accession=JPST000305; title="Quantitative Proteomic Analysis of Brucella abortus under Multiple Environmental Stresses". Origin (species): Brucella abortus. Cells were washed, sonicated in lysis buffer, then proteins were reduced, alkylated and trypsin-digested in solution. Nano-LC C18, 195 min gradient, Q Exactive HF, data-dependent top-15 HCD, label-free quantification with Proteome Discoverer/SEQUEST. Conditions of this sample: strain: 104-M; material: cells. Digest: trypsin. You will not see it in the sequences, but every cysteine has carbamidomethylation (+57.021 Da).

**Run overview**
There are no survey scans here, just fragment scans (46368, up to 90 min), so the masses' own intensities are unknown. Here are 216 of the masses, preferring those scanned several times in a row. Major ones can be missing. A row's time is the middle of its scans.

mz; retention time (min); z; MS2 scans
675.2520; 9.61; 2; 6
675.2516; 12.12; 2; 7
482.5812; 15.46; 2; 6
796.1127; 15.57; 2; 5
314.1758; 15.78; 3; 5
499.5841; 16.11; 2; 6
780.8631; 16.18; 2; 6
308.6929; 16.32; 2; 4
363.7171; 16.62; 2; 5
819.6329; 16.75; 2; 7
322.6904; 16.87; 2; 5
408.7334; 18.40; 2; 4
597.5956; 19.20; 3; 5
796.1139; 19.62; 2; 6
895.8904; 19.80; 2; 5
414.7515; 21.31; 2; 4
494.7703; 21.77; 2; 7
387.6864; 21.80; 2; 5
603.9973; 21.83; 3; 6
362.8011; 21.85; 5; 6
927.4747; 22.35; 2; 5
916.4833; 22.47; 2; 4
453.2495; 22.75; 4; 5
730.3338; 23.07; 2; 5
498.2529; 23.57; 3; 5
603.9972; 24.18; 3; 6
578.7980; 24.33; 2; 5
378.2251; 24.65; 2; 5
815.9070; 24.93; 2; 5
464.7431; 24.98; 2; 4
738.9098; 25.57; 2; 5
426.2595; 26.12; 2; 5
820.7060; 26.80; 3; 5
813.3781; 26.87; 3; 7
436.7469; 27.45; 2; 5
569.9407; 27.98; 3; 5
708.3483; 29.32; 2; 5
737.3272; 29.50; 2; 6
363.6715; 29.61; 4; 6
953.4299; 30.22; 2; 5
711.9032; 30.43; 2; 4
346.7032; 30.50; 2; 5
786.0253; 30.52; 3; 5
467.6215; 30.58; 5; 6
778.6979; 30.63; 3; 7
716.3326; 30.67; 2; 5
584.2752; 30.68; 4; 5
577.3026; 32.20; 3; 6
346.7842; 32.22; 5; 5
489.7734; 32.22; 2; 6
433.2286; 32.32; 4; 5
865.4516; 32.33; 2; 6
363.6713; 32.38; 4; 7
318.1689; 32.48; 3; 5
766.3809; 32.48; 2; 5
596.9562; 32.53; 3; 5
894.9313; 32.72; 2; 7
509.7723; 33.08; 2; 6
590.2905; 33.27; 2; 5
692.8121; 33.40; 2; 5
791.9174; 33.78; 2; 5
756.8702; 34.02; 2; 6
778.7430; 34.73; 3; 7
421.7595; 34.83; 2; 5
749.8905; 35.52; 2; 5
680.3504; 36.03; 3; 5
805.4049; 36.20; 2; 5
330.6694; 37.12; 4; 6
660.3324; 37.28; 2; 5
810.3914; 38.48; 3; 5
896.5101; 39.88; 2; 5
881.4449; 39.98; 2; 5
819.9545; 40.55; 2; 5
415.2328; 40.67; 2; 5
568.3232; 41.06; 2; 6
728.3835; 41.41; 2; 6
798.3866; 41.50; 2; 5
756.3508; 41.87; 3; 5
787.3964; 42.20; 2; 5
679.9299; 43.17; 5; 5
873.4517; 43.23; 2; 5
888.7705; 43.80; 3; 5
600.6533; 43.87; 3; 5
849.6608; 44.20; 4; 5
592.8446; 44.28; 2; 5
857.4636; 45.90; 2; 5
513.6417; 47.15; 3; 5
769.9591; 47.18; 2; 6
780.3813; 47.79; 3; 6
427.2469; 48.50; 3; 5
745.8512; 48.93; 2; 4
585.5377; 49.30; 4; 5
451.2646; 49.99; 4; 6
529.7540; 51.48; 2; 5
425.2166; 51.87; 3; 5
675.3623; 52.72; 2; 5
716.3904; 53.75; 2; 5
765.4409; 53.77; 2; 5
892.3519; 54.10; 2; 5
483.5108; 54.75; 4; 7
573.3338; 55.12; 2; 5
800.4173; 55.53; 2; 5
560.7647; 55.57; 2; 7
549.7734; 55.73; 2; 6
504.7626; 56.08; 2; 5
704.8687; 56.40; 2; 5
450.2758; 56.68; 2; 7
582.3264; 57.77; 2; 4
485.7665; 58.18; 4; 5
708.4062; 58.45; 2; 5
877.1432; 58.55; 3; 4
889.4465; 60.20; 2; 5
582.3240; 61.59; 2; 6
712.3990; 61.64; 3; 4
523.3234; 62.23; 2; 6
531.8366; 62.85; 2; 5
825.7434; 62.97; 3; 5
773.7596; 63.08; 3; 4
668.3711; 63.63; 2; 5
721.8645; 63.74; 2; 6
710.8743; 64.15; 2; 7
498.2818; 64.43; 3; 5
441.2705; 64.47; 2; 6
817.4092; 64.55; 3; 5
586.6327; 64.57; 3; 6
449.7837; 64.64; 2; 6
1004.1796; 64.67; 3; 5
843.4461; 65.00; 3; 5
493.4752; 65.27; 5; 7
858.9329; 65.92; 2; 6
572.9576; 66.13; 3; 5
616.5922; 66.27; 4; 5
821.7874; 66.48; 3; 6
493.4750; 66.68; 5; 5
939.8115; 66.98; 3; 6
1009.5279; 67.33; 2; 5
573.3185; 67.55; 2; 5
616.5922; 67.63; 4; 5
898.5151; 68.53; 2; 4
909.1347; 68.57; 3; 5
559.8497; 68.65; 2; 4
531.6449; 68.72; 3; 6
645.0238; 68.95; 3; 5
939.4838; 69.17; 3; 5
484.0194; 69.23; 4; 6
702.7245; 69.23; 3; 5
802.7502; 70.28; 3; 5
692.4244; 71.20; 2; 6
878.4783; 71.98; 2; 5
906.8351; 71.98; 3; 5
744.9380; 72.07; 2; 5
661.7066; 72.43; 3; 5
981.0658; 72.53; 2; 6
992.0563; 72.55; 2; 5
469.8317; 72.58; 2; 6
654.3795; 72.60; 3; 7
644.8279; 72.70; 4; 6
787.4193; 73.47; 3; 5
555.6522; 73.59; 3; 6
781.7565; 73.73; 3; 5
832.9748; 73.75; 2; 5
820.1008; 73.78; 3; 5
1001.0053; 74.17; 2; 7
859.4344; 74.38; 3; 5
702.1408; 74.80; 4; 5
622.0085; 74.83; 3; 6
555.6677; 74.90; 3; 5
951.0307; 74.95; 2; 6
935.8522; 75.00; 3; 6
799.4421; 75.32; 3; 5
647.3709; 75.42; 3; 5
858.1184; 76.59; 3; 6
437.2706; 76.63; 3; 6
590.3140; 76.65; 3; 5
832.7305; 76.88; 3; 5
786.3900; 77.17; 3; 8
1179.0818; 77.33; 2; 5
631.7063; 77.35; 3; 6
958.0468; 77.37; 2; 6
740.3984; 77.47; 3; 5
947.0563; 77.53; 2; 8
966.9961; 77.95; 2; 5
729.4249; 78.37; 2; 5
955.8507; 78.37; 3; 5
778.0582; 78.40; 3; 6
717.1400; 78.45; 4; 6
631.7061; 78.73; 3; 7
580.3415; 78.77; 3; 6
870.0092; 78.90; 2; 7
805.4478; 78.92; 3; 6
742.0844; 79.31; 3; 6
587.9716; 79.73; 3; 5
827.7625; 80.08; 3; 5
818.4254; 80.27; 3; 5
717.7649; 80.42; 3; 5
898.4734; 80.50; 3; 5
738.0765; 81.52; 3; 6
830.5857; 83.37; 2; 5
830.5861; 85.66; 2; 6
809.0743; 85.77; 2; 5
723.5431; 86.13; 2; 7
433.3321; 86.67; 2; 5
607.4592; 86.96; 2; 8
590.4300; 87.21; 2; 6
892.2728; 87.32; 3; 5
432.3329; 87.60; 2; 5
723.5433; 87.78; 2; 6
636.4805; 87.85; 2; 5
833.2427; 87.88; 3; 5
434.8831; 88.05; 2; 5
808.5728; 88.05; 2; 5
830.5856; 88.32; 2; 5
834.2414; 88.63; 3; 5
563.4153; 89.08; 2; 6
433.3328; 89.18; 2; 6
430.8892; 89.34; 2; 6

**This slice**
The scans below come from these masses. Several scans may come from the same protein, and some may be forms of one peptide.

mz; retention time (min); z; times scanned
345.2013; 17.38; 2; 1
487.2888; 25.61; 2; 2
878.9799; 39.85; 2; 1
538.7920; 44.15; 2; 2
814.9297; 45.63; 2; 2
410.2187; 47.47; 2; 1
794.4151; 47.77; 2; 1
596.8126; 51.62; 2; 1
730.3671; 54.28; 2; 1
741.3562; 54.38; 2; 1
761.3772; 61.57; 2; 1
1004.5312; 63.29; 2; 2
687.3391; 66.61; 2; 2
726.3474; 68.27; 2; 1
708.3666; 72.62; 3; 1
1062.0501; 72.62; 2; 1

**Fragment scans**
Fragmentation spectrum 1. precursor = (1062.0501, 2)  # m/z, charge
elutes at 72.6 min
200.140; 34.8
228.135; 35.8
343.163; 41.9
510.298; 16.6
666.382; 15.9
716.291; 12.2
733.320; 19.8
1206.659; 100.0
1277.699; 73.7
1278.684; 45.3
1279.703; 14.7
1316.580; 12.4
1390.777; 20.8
Candidate: NIDFNEIAPVLCAGVTVYK
Posterior probability: 90%
Protein: alcohol dehydrogenase (BruAb1_0198, Q57FH6)
Peak annotations: 510.298 y4; 666.382 y6; 1206.659 y11; 1277.699 y12; 1390.777 y13; 228.135 b2; 343.163 b3; 733.320 b6; 716.291 b6-17; 200.140 a2

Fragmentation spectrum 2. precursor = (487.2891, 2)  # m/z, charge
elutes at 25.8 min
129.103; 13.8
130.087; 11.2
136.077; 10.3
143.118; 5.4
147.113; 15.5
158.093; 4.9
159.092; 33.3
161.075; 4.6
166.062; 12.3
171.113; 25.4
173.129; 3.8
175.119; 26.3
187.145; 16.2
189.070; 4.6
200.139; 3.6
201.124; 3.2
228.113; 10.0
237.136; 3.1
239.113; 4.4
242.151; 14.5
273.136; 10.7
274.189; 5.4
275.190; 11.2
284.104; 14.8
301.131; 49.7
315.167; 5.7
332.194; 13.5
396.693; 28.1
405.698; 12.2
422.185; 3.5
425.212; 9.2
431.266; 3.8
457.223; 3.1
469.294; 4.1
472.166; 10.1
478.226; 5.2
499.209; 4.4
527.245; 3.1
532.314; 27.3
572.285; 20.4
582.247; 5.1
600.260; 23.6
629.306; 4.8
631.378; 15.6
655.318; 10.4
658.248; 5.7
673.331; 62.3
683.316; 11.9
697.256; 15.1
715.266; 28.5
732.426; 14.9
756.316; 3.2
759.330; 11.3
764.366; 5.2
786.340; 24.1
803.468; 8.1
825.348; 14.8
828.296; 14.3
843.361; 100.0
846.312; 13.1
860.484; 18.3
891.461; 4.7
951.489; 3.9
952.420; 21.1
Candidate: LGATVTVNAK
Posterior probability: 99%
Protein: alcohol dehydrogenase (BruAb1_0198, Q57FH6)
Peak annotations: 147.113 y1; 332.194 y3; 431.266 y4; 532.314 y5; 631.378 y6; 732.426 y7; 803.468 y8; 860.484 y9; 171.113 b2; 242.151 b3; 129.103 y1-18; 130.087 y1-17; 200.139 y2-18; 201.124 y2-17; 315.167 y3-17; 143.118 a2

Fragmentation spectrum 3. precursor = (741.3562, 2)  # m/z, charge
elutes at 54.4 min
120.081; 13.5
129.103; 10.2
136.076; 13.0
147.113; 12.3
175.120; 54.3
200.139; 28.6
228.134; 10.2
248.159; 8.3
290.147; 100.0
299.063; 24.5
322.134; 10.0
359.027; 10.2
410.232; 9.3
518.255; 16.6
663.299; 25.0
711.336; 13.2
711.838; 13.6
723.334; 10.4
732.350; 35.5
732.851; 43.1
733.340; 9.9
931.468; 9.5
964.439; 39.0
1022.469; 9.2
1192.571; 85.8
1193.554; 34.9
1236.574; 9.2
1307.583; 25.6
Candidate: unknown

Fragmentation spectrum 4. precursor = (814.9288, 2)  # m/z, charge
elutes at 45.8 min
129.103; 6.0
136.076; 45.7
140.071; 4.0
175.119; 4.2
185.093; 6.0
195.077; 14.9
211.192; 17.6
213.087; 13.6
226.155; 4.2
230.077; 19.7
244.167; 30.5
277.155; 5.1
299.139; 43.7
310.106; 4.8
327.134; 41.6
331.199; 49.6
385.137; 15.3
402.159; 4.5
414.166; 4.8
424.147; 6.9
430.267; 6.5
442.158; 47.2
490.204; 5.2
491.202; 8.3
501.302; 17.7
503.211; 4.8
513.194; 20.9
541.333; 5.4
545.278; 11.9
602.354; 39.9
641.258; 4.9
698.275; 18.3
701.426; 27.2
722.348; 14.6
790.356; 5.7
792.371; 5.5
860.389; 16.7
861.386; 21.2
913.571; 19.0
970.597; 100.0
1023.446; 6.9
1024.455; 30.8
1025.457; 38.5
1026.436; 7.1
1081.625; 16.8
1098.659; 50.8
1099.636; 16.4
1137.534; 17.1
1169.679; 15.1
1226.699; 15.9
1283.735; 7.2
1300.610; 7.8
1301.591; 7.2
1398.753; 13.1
Candidate: ETDGGAQGVLVTAVSPK
Posterior probability: 99%
Protein: alcohol dehydrogenase (BruAb1_0198, Q57FH6)
Peak annotations: 244.167 y2; 331.199 y3; 430.267 y4; 501.302 y5; 602.354 y6; 701.426 y7; 913.571 y9; 970.597 y10; 1098.659 y11; 1169.679 y12; 1226.699 y13; 1283.735 y14; 1398.753 y15; 129.103 y1-18; 226.155 y2-18; 1081.625 y11-17; 213.087 b2-18; 385.137 b4-18; 442.158 b5-18; 513.194 b6-18; 641.258 b7-18; 698.275 b8-18; 185.093 int. SP; 230.077 int. DGG

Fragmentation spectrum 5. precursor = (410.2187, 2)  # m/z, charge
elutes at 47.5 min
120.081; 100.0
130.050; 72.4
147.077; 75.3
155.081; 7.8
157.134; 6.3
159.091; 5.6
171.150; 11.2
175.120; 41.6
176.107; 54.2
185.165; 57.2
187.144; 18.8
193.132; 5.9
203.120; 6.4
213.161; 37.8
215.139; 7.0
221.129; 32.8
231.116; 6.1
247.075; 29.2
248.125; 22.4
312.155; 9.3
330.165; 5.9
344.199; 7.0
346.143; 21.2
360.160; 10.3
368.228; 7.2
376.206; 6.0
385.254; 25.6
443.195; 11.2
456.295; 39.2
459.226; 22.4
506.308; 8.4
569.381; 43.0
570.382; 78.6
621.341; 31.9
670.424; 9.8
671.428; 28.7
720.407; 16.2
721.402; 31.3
Candidate: IVMDLTQ
Posterior probability: 95%
Protein: alcohol dehydrogenase (BruAb1_0198, Q57FH6)
Peak annotations: 147.077 y1; 248.125 y2; 213.161 b2; 344.199 b3; 459.226 b4; 130.050 y1-17; 185.165 a2; 312.155 int. DLT-18; 330.165 int. DLT; 346.143 int. VMD; 360.160 int. MDL
Probable co-eluting peptide: FTIAPLR (2+), giving 175.120 y1; 385.254 y3; 456.295 y4; 569.381 y5; 670.424 y6

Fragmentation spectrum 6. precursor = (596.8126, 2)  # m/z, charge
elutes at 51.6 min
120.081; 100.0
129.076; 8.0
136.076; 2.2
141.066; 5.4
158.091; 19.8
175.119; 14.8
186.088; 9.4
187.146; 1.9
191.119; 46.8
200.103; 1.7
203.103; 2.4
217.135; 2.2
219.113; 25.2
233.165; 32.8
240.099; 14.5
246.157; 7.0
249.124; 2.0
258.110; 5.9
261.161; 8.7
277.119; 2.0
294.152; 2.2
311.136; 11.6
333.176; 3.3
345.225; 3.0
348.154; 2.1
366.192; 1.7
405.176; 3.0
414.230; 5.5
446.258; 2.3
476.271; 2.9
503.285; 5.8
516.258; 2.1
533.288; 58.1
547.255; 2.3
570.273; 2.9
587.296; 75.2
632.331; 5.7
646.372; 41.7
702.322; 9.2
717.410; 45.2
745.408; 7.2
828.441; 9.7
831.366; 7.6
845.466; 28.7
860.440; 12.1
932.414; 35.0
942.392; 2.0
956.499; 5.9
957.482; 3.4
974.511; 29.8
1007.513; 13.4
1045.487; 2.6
Candidate: AFEQALGMVAR
Posterior probability: 99%
Protein: alcohol dehydrogenase (BruAb1_0198, Q57FH6)
Peak annotations: 175.119 y1; 246.157 y2; 345.225 y3; 476.271 y4; 533.288 y5; 646.372 y6; 717.410 y7; 845.466 y8; 974.511 y9; 219.113 b2; 348.154 b3; 547.255 b5; 158.091 y1-17; 516.258 y5-17; 828.441 y8-17; 956.499 y9-18; 957.482 y9-17; 831.366 b8-17; 191.119 a2; 200.103 int. QA; 240.099 int. EQ-18; 249.124 int. FE-28; 258.110 int. EQ; 277.119 int. FE; 405.176 int. FEQ; 120.081 imm. F

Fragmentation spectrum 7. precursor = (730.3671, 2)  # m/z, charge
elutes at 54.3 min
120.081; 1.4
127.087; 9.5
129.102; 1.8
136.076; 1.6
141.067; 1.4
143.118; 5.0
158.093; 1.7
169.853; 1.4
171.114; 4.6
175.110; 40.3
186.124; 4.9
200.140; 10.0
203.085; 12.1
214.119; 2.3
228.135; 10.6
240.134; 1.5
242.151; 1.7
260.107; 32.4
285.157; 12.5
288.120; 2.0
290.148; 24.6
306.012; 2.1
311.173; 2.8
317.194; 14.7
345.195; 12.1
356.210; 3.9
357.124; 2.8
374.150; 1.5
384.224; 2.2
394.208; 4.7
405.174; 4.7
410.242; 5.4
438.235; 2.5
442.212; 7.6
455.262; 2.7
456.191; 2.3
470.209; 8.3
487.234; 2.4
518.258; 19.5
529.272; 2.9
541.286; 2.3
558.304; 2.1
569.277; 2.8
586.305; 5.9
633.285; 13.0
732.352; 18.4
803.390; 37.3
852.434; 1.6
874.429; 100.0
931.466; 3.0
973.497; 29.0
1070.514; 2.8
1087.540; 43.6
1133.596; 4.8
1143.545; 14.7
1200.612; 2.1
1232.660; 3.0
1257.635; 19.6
Candidate: AMGLNVAAVDIDDR
Posterior probability: 99%
Protein: alcohol dehydrogenase (BruAb1_0198, Q57FH6)
Peak annotations: 290.148 y2; 405.174 y3; 518.258 y4; 633.285 y5; 732.352 y6; 803.390 y7; 874.429 y8; 973.497 y9; 1087.540 y10; 1257.635 y12; 203.085 b2; 260.107 b3; 487.234 b5; 586.305 b6; 158.093 y1-17; 1070.514 y10-17; 470.209 b5-17; 569.277 b6-17; 558.304 a6; 143.118 int. GL-28; 171.114 int. GL; 186.124 int. NV-28; 200.140 int. LN-28; 214.119 int. NV; 228.135 int. LN; 242.151 int. VAA; 285.157 int. GLN; 384.224 int. GLNV

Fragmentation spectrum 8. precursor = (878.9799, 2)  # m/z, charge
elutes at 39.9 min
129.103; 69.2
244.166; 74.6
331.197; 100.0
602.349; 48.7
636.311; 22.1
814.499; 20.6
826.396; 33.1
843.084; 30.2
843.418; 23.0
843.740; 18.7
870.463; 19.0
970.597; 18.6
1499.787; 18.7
Relative to scan 4, this peptide measures about 128.10 Da heavier. Shared peaks include that scan's y2, y3, y6 and y10.
Candidate: KETDGGAQGVLVTAVSPK
Posterior probability: 90%
Protein: alcohol dehydrogenase (BruAb1_0198, Q57FH6)
Peak annotations: 244.166 y2; 331.197 y3; 602.349 y6; 814.499 y8; 970.597 y10; 1499.787 y16; 129.103 y1-18; 870.463 precursor-17^2+

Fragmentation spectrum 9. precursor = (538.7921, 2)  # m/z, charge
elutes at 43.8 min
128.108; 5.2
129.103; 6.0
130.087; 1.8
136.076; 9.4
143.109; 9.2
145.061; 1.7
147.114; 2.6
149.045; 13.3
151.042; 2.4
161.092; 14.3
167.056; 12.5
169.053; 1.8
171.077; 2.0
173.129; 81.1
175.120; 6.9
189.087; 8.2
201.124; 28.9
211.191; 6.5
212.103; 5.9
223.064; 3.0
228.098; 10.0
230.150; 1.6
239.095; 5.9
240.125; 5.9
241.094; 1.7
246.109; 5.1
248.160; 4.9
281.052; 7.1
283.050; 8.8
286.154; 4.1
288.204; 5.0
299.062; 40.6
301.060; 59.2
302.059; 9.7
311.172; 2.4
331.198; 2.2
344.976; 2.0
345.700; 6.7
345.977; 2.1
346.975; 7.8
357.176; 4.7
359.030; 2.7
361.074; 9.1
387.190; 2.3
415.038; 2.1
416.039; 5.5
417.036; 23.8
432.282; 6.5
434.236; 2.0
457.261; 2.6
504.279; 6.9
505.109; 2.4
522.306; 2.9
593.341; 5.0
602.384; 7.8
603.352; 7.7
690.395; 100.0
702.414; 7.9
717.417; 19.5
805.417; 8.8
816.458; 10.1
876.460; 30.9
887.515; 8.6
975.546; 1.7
Candidate: TVADPAAYIR
Posterior probability: 99%
Protein: alcohol dehydrogenase (BruAb1_0198, Q57FH6)
Peak annotations: 175.120 y1; 288.204 y2; 522.306 y4; 593.341 y5; 690.395 y6; 345.700 y6^2+; 805.417 y7; 876.460 y8; 201.124 b2; 387.190 b4; 434.236 y3-17; 173.129 a2; 136.076 imm. Y

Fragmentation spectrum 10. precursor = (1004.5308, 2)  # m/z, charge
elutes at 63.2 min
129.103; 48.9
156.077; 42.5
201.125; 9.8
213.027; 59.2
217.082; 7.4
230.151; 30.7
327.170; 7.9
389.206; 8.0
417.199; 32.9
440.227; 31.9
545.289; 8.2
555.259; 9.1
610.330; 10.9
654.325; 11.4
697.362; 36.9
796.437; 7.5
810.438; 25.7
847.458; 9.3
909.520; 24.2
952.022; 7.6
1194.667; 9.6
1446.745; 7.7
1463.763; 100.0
Candidate: VTDTKPGDWVVISGIGGLGH
Posterior probability: 99%
Protein: alcohol dehydrogenase (BruAb1_0198, Q57FH6)
Peak annotations: 156.077 y1; 440.227 y5; 610.330 y7; 697.362 y8; 810.438 y9; 909.520 y10; 1194.667 y12; 1463.763 y15; 796.437 y16^2+; 201.125 b2; 417.199 b4; 545.289 b5; 389.206 a4; 217.082 int. TD; 230.151 int. TK; 555.259 int. PGDWV; 654.325 int. PGDWVV

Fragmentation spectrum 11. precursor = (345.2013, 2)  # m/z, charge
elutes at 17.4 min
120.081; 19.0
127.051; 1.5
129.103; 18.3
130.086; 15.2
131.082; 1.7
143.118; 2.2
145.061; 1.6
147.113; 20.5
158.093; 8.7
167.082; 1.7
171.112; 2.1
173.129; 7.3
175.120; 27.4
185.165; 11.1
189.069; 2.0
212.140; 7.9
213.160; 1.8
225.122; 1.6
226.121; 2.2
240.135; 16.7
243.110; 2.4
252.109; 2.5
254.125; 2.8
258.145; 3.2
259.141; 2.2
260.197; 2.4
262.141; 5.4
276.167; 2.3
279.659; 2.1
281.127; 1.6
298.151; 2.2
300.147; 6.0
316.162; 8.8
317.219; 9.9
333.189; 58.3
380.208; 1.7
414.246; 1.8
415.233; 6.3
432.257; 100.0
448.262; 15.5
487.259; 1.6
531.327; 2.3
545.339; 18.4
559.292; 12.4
Candidate: GSIVGTR
Posterior probability: 99%
Protein: alcohol dehydrogenase (BruAb1_0198, Q57FH6)
Peak annotations: 175.120 y1; 276.167 y2; 333.189 y3; 432.257 y4; 545.339 y5; 145.061 b2; 258.145 b3; 158.093 y1-17; 259.141 y2-17; 316.162 y3-17; 414.246 y4-18; 415.233 y4-17; 127.051 b2-18; 240.135 b3-18; 185.165 int. IV-28; 213.160 int. IV

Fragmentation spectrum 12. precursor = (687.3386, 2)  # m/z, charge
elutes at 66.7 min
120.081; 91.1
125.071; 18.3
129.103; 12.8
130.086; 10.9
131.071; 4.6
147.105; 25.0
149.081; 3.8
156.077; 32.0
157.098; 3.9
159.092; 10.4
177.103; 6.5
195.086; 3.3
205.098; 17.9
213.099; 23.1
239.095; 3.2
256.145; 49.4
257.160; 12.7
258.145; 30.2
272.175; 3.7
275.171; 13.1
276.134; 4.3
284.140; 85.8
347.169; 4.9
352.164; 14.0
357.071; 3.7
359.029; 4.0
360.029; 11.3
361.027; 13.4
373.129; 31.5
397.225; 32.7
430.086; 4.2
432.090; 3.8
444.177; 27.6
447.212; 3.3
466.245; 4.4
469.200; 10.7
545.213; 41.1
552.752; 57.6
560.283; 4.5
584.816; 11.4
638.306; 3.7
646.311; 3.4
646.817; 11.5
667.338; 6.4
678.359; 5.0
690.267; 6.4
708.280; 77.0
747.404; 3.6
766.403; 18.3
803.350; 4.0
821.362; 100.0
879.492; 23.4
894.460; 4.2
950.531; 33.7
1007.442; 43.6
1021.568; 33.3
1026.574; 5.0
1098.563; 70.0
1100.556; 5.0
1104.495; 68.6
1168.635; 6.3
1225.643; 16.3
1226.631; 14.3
Candidate: VGIPWLYTACGH
Posterior probability: 99%
Protein: alcohol dehydrogenase (BruAb1_0198, Q57FH6)
Peak annotations: 156.077 y1; 213.099 y2; 373.129 y3; 545.213 y5; 708.280 y6; 821.362 y7; 1007.442 y8; 1104.495 y9; 552.752 y9^2+; 157.098 b2; 195.086 y2-18; 690.267 y6-18; 803.350 y7-18; 129.103 a2; 397.225 int. IPW; 159.092 imm. W

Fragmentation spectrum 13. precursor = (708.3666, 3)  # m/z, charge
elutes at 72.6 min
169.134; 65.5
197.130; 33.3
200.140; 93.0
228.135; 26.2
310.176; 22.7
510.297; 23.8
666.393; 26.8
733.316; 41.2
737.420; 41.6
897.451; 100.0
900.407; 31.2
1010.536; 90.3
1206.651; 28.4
The same neutral mass as scan 1, in a different charge state and at about the same time. The peaks in common include scan 1's b2, b6, y4, y6 and y11.
Candidate: NIDFNEIAPVLCAGVTVYK
Posterior probability: 99%
Protein: alcohol dehydrogenase (BruAb1_0198, Q57FH6)
Peak annotations: 310.176 y2; 510.297 y4; 666.393 y6; 737.420 y7; 897.451 y8; 1010.536 y9; 1206.651 y11; 228.135 b2; 733.316 b6; 900.407 b8-17; 200.140 a2; 169.134 int. PV-28; 197.130 int. PV

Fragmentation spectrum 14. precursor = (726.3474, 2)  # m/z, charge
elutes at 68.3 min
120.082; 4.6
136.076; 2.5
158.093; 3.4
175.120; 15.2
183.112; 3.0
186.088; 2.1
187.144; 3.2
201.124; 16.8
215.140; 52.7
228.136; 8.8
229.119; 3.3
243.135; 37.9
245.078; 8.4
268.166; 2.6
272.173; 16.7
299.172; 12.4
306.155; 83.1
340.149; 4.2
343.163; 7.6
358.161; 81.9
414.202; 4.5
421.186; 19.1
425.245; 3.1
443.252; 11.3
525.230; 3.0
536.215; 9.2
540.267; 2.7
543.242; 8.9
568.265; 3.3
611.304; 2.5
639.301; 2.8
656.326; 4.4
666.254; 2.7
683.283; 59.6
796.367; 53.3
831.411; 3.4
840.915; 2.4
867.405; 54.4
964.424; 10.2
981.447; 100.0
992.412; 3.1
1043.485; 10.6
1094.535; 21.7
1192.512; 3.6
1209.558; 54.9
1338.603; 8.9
Candidate: LEDINAIFDDMR
Posterior probability: 99%
Protein: alcohol dehydrogenase (BruAb1_0198, Q57FH6)
Peak annotations: 175.120 y1; 421.186 y3; 536.215 y4; 683.283 y5; 796.367 y6; 867.405 y7; 981.447 y8; 1094.535 y9; 1209.558 y10; 1338.603 y11; 243.135 b2; 358.161 b3; 656.326 b6; 158.093 y1-17; 666.254 y5-17; 964.424 y8-17; 340.149 b3-18; 568.265 b5-17; 639.301 b6-17; 215.140 a2; 186.088 int. NA; 201.124 int. DI-28; 228.136 int. IN; 229.119 int. DI; 245.078 int. ED; 299.172 int. INA; 343.163 int. DIN; 414.202 int. DINA; 120.082 imm. F

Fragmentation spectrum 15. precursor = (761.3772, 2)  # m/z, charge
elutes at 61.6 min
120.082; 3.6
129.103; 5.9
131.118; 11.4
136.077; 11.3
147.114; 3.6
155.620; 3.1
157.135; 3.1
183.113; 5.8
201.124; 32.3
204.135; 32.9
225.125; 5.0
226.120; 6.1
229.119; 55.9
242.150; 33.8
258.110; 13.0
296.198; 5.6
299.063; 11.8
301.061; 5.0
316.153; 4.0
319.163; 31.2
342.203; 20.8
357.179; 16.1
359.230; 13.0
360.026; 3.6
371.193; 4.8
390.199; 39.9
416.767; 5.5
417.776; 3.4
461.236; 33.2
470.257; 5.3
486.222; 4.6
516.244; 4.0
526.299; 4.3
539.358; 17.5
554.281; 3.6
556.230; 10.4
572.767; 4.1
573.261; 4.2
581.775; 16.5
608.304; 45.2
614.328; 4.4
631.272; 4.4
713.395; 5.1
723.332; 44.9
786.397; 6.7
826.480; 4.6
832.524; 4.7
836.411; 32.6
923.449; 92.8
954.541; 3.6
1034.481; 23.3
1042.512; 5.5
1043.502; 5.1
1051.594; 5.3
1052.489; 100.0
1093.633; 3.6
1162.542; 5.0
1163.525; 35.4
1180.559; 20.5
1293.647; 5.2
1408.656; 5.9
Candidate: LDLQESLDFAADGK
Posterior probability: 99%
Protein: alcohol dehydrogenase (BruAb1_0198, Q57FH6)
Peak annotations: 147.114 y1; 204.135 y2; 319.163 y3; 390.199 y4; 461.236 y5; 608.304 y6; 723.332 y7; 836.411 y8; 923.449 y9; 1052.489 y10; 1180.559 y11; 1293.647 y12; 1408.656 y13; 229.119 b2; 342.203 b3; 470.257 b4; 129.103 y1-18; 1034.481 y10-18; 1162.542 y11-18; 1163.525 y11-17; 581.775 y11-18^2+; 1043.502 b9-18; 201.124 a2; 242.150 int. LQ; 258.110 int. QE; 316.153 int. SLD; 357.179 int. DLQ; 371.193 int. LQE; 486.222 int. DLQE; 120.082 imm. F

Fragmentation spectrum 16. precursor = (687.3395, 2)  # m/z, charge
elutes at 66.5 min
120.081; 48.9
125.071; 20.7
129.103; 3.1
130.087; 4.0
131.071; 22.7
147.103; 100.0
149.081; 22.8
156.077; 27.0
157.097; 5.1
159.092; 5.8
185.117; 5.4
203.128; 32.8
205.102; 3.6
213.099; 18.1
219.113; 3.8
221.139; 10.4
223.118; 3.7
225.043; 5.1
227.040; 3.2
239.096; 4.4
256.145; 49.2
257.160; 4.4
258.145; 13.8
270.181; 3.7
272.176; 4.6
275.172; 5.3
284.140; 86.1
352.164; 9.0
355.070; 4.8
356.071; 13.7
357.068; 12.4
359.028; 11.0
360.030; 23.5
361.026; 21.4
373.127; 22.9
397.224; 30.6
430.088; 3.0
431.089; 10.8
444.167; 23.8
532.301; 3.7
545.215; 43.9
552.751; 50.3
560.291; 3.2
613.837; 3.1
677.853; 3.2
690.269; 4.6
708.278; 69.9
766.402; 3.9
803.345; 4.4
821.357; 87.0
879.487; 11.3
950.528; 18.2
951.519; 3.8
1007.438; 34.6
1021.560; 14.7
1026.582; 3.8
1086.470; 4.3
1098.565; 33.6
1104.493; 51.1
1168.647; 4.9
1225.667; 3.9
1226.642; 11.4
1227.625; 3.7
The same precursor as scan 12 and at about the same time. Shared peaks include scan 12's y2, y3, y5, y6, y7, y8, y9 and y9^2+.
Candidate: VGIPWLYTACGH
Posterior probability: 99%
Protein: alcohol dehydrogenase (BruAb1_0198, Q57FH6)
Peak annotations: 156.077 y1; 213.099 y2; 373.127 y3; 444.167 y4; 545.215 y5; 708.278 y6; 821.357 y7; 1007.438 y8; 1104.493 y9; 552.751 y9^2+; 157.097 b2; 270.181 b3; 690.269 y6-18; 803.345 y7-18; 1086.470 y9-18; 129.103 a2; 397.224 int. IPW; 560.291 int. PWLY; 159.092 imm. W

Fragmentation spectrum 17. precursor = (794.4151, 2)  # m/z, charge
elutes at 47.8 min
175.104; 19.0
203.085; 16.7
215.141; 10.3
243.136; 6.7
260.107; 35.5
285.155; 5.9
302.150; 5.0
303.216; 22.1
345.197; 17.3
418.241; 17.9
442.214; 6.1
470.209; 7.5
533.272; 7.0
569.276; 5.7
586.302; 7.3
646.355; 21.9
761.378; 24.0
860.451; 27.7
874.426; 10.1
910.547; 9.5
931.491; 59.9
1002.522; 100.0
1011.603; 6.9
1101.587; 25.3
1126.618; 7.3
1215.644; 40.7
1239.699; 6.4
Against scan 7, this peptide measures about 128.10 Da heavier. Recurring here: that scan's b2, b3 and b6. Shifted by that mass: that scan's y2 to 418.241 (y3 here), y3 to 533.272 (y4 here), y4 to 646.355 (y5 here), y5 to 761.378 (y6 here), y6 to 860.451 (y7 here).
Candidate: AMGLNVAAVDIDDRK
Posterior probability: 99%
Protein: alcohol dehydrogenase (BruAb1_0198, Q57FH6)
Peak annotations: 303.216 y2; 418.241 y3; 533.272 y4; 646.355 y5; 761.378 y6; 860.451 y7; 931.491 y8; 1002.522 y9; 1101.587 y10; 1215.644 y11; 203.085 b2; 260.107 b3; 586.302 b6; 470.209 b5-17; 569.276 b6-17; 285.155 int. GLN

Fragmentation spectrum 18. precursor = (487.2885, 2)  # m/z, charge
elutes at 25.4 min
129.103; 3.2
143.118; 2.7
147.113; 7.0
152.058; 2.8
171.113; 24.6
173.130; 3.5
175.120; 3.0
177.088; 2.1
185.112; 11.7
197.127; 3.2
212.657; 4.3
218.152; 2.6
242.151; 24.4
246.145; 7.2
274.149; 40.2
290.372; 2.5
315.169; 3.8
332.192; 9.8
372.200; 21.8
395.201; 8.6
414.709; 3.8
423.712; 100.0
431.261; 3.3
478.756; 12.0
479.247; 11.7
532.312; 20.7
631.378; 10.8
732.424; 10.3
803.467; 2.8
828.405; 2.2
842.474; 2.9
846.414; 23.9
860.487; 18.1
The same precursor as scan 2 and at about the same time. The peaks in common include scan 2's y1, y3, y4, y5, y6, y7, y8 and y9.
Candidate: LGATVTVNAK
Posterior probability: 99%
Protein: alcohol dehydrogenase (BruAb1_0198, Q57FH6)
Peak annotations: 147.113 y1; 218.152 y2; 332.192 y3; 431.261 y4; 532.312 y5; 631.378 y6; 732.424 y7; 803.467 y8; 860.487 y9; 171.113 b2; 242.151 b3; 129.103 y1-18; 315.169 y3-17; 842.474 y9-18; 143.118 a2

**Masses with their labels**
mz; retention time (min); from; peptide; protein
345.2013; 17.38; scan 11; GSIVGTR; alcohol dehydrogenase (Q57FH6)
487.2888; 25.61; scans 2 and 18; LGATVTVNAK; alcohol dehydrogenase (Q57FH6)
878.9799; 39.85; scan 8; KETDGGAQGVLVTAVSPK; alcohol dehydrogenase (Q57FH6)
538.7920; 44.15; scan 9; TVADPAAYIR; alcohol dehydrogenase (Q57FH6)
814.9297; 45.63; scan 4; ETDGGAQGVLVTAVSPK; alcohol dehydrogenase (Q57FH6)
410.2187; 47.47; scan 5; IVMDLTQ; alcohol dehydrogenase (Q57FH6)
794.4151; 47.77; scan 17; AMGLNVAAVDIDDRK; alcohol dehydrogenase (Q57FH6)
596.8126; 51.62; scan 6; AFEQALGMVAR; alcohol dehydrogenase (Q57FH6)
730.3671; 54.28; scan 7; AMGLNVAAVDIDDR; alcohol dehydrogenase (Q57FH6)
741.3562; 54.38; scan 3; unknown; -
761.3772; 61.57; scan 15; LDLQESLDFAADGK; alcohol dehydrogenase (Q57FH6)
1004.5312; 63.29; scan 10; VTDTKPGDWVVISGIGGLGH; alcohol dehydrogenase (Q57FH6)
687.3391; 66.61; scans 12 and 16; VGIPWLYTACGH; alcohol dehydrogenase (Q57FH6)
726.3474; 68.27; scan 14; LEDINAIFDDMR; alcohol dehydrogenase (Q57FH6)
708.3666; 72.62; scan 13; NIDFNEIAPVLCAGVTVYK; alcohol dehydrogenase (Q57FH6)
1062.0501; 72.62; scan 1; NIDFNEIAPVLCAGVTVYK; alcohol dehydrogenase (Q57FH6)

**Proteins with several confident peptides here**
- Scans 1, 2, 4, 5, 6, 7, 8, 9, 10, 11, 12, 13, 14, 15, 16, 17 and 18: 14 peptides of alcohol dehydrogenase (BruAb1_0198, Q57FH6). These scans cover residues 87-98, 141-159, 163-182, 190-204, 211-259, 289-309, 319-330 and 338-344 of its 344 residues.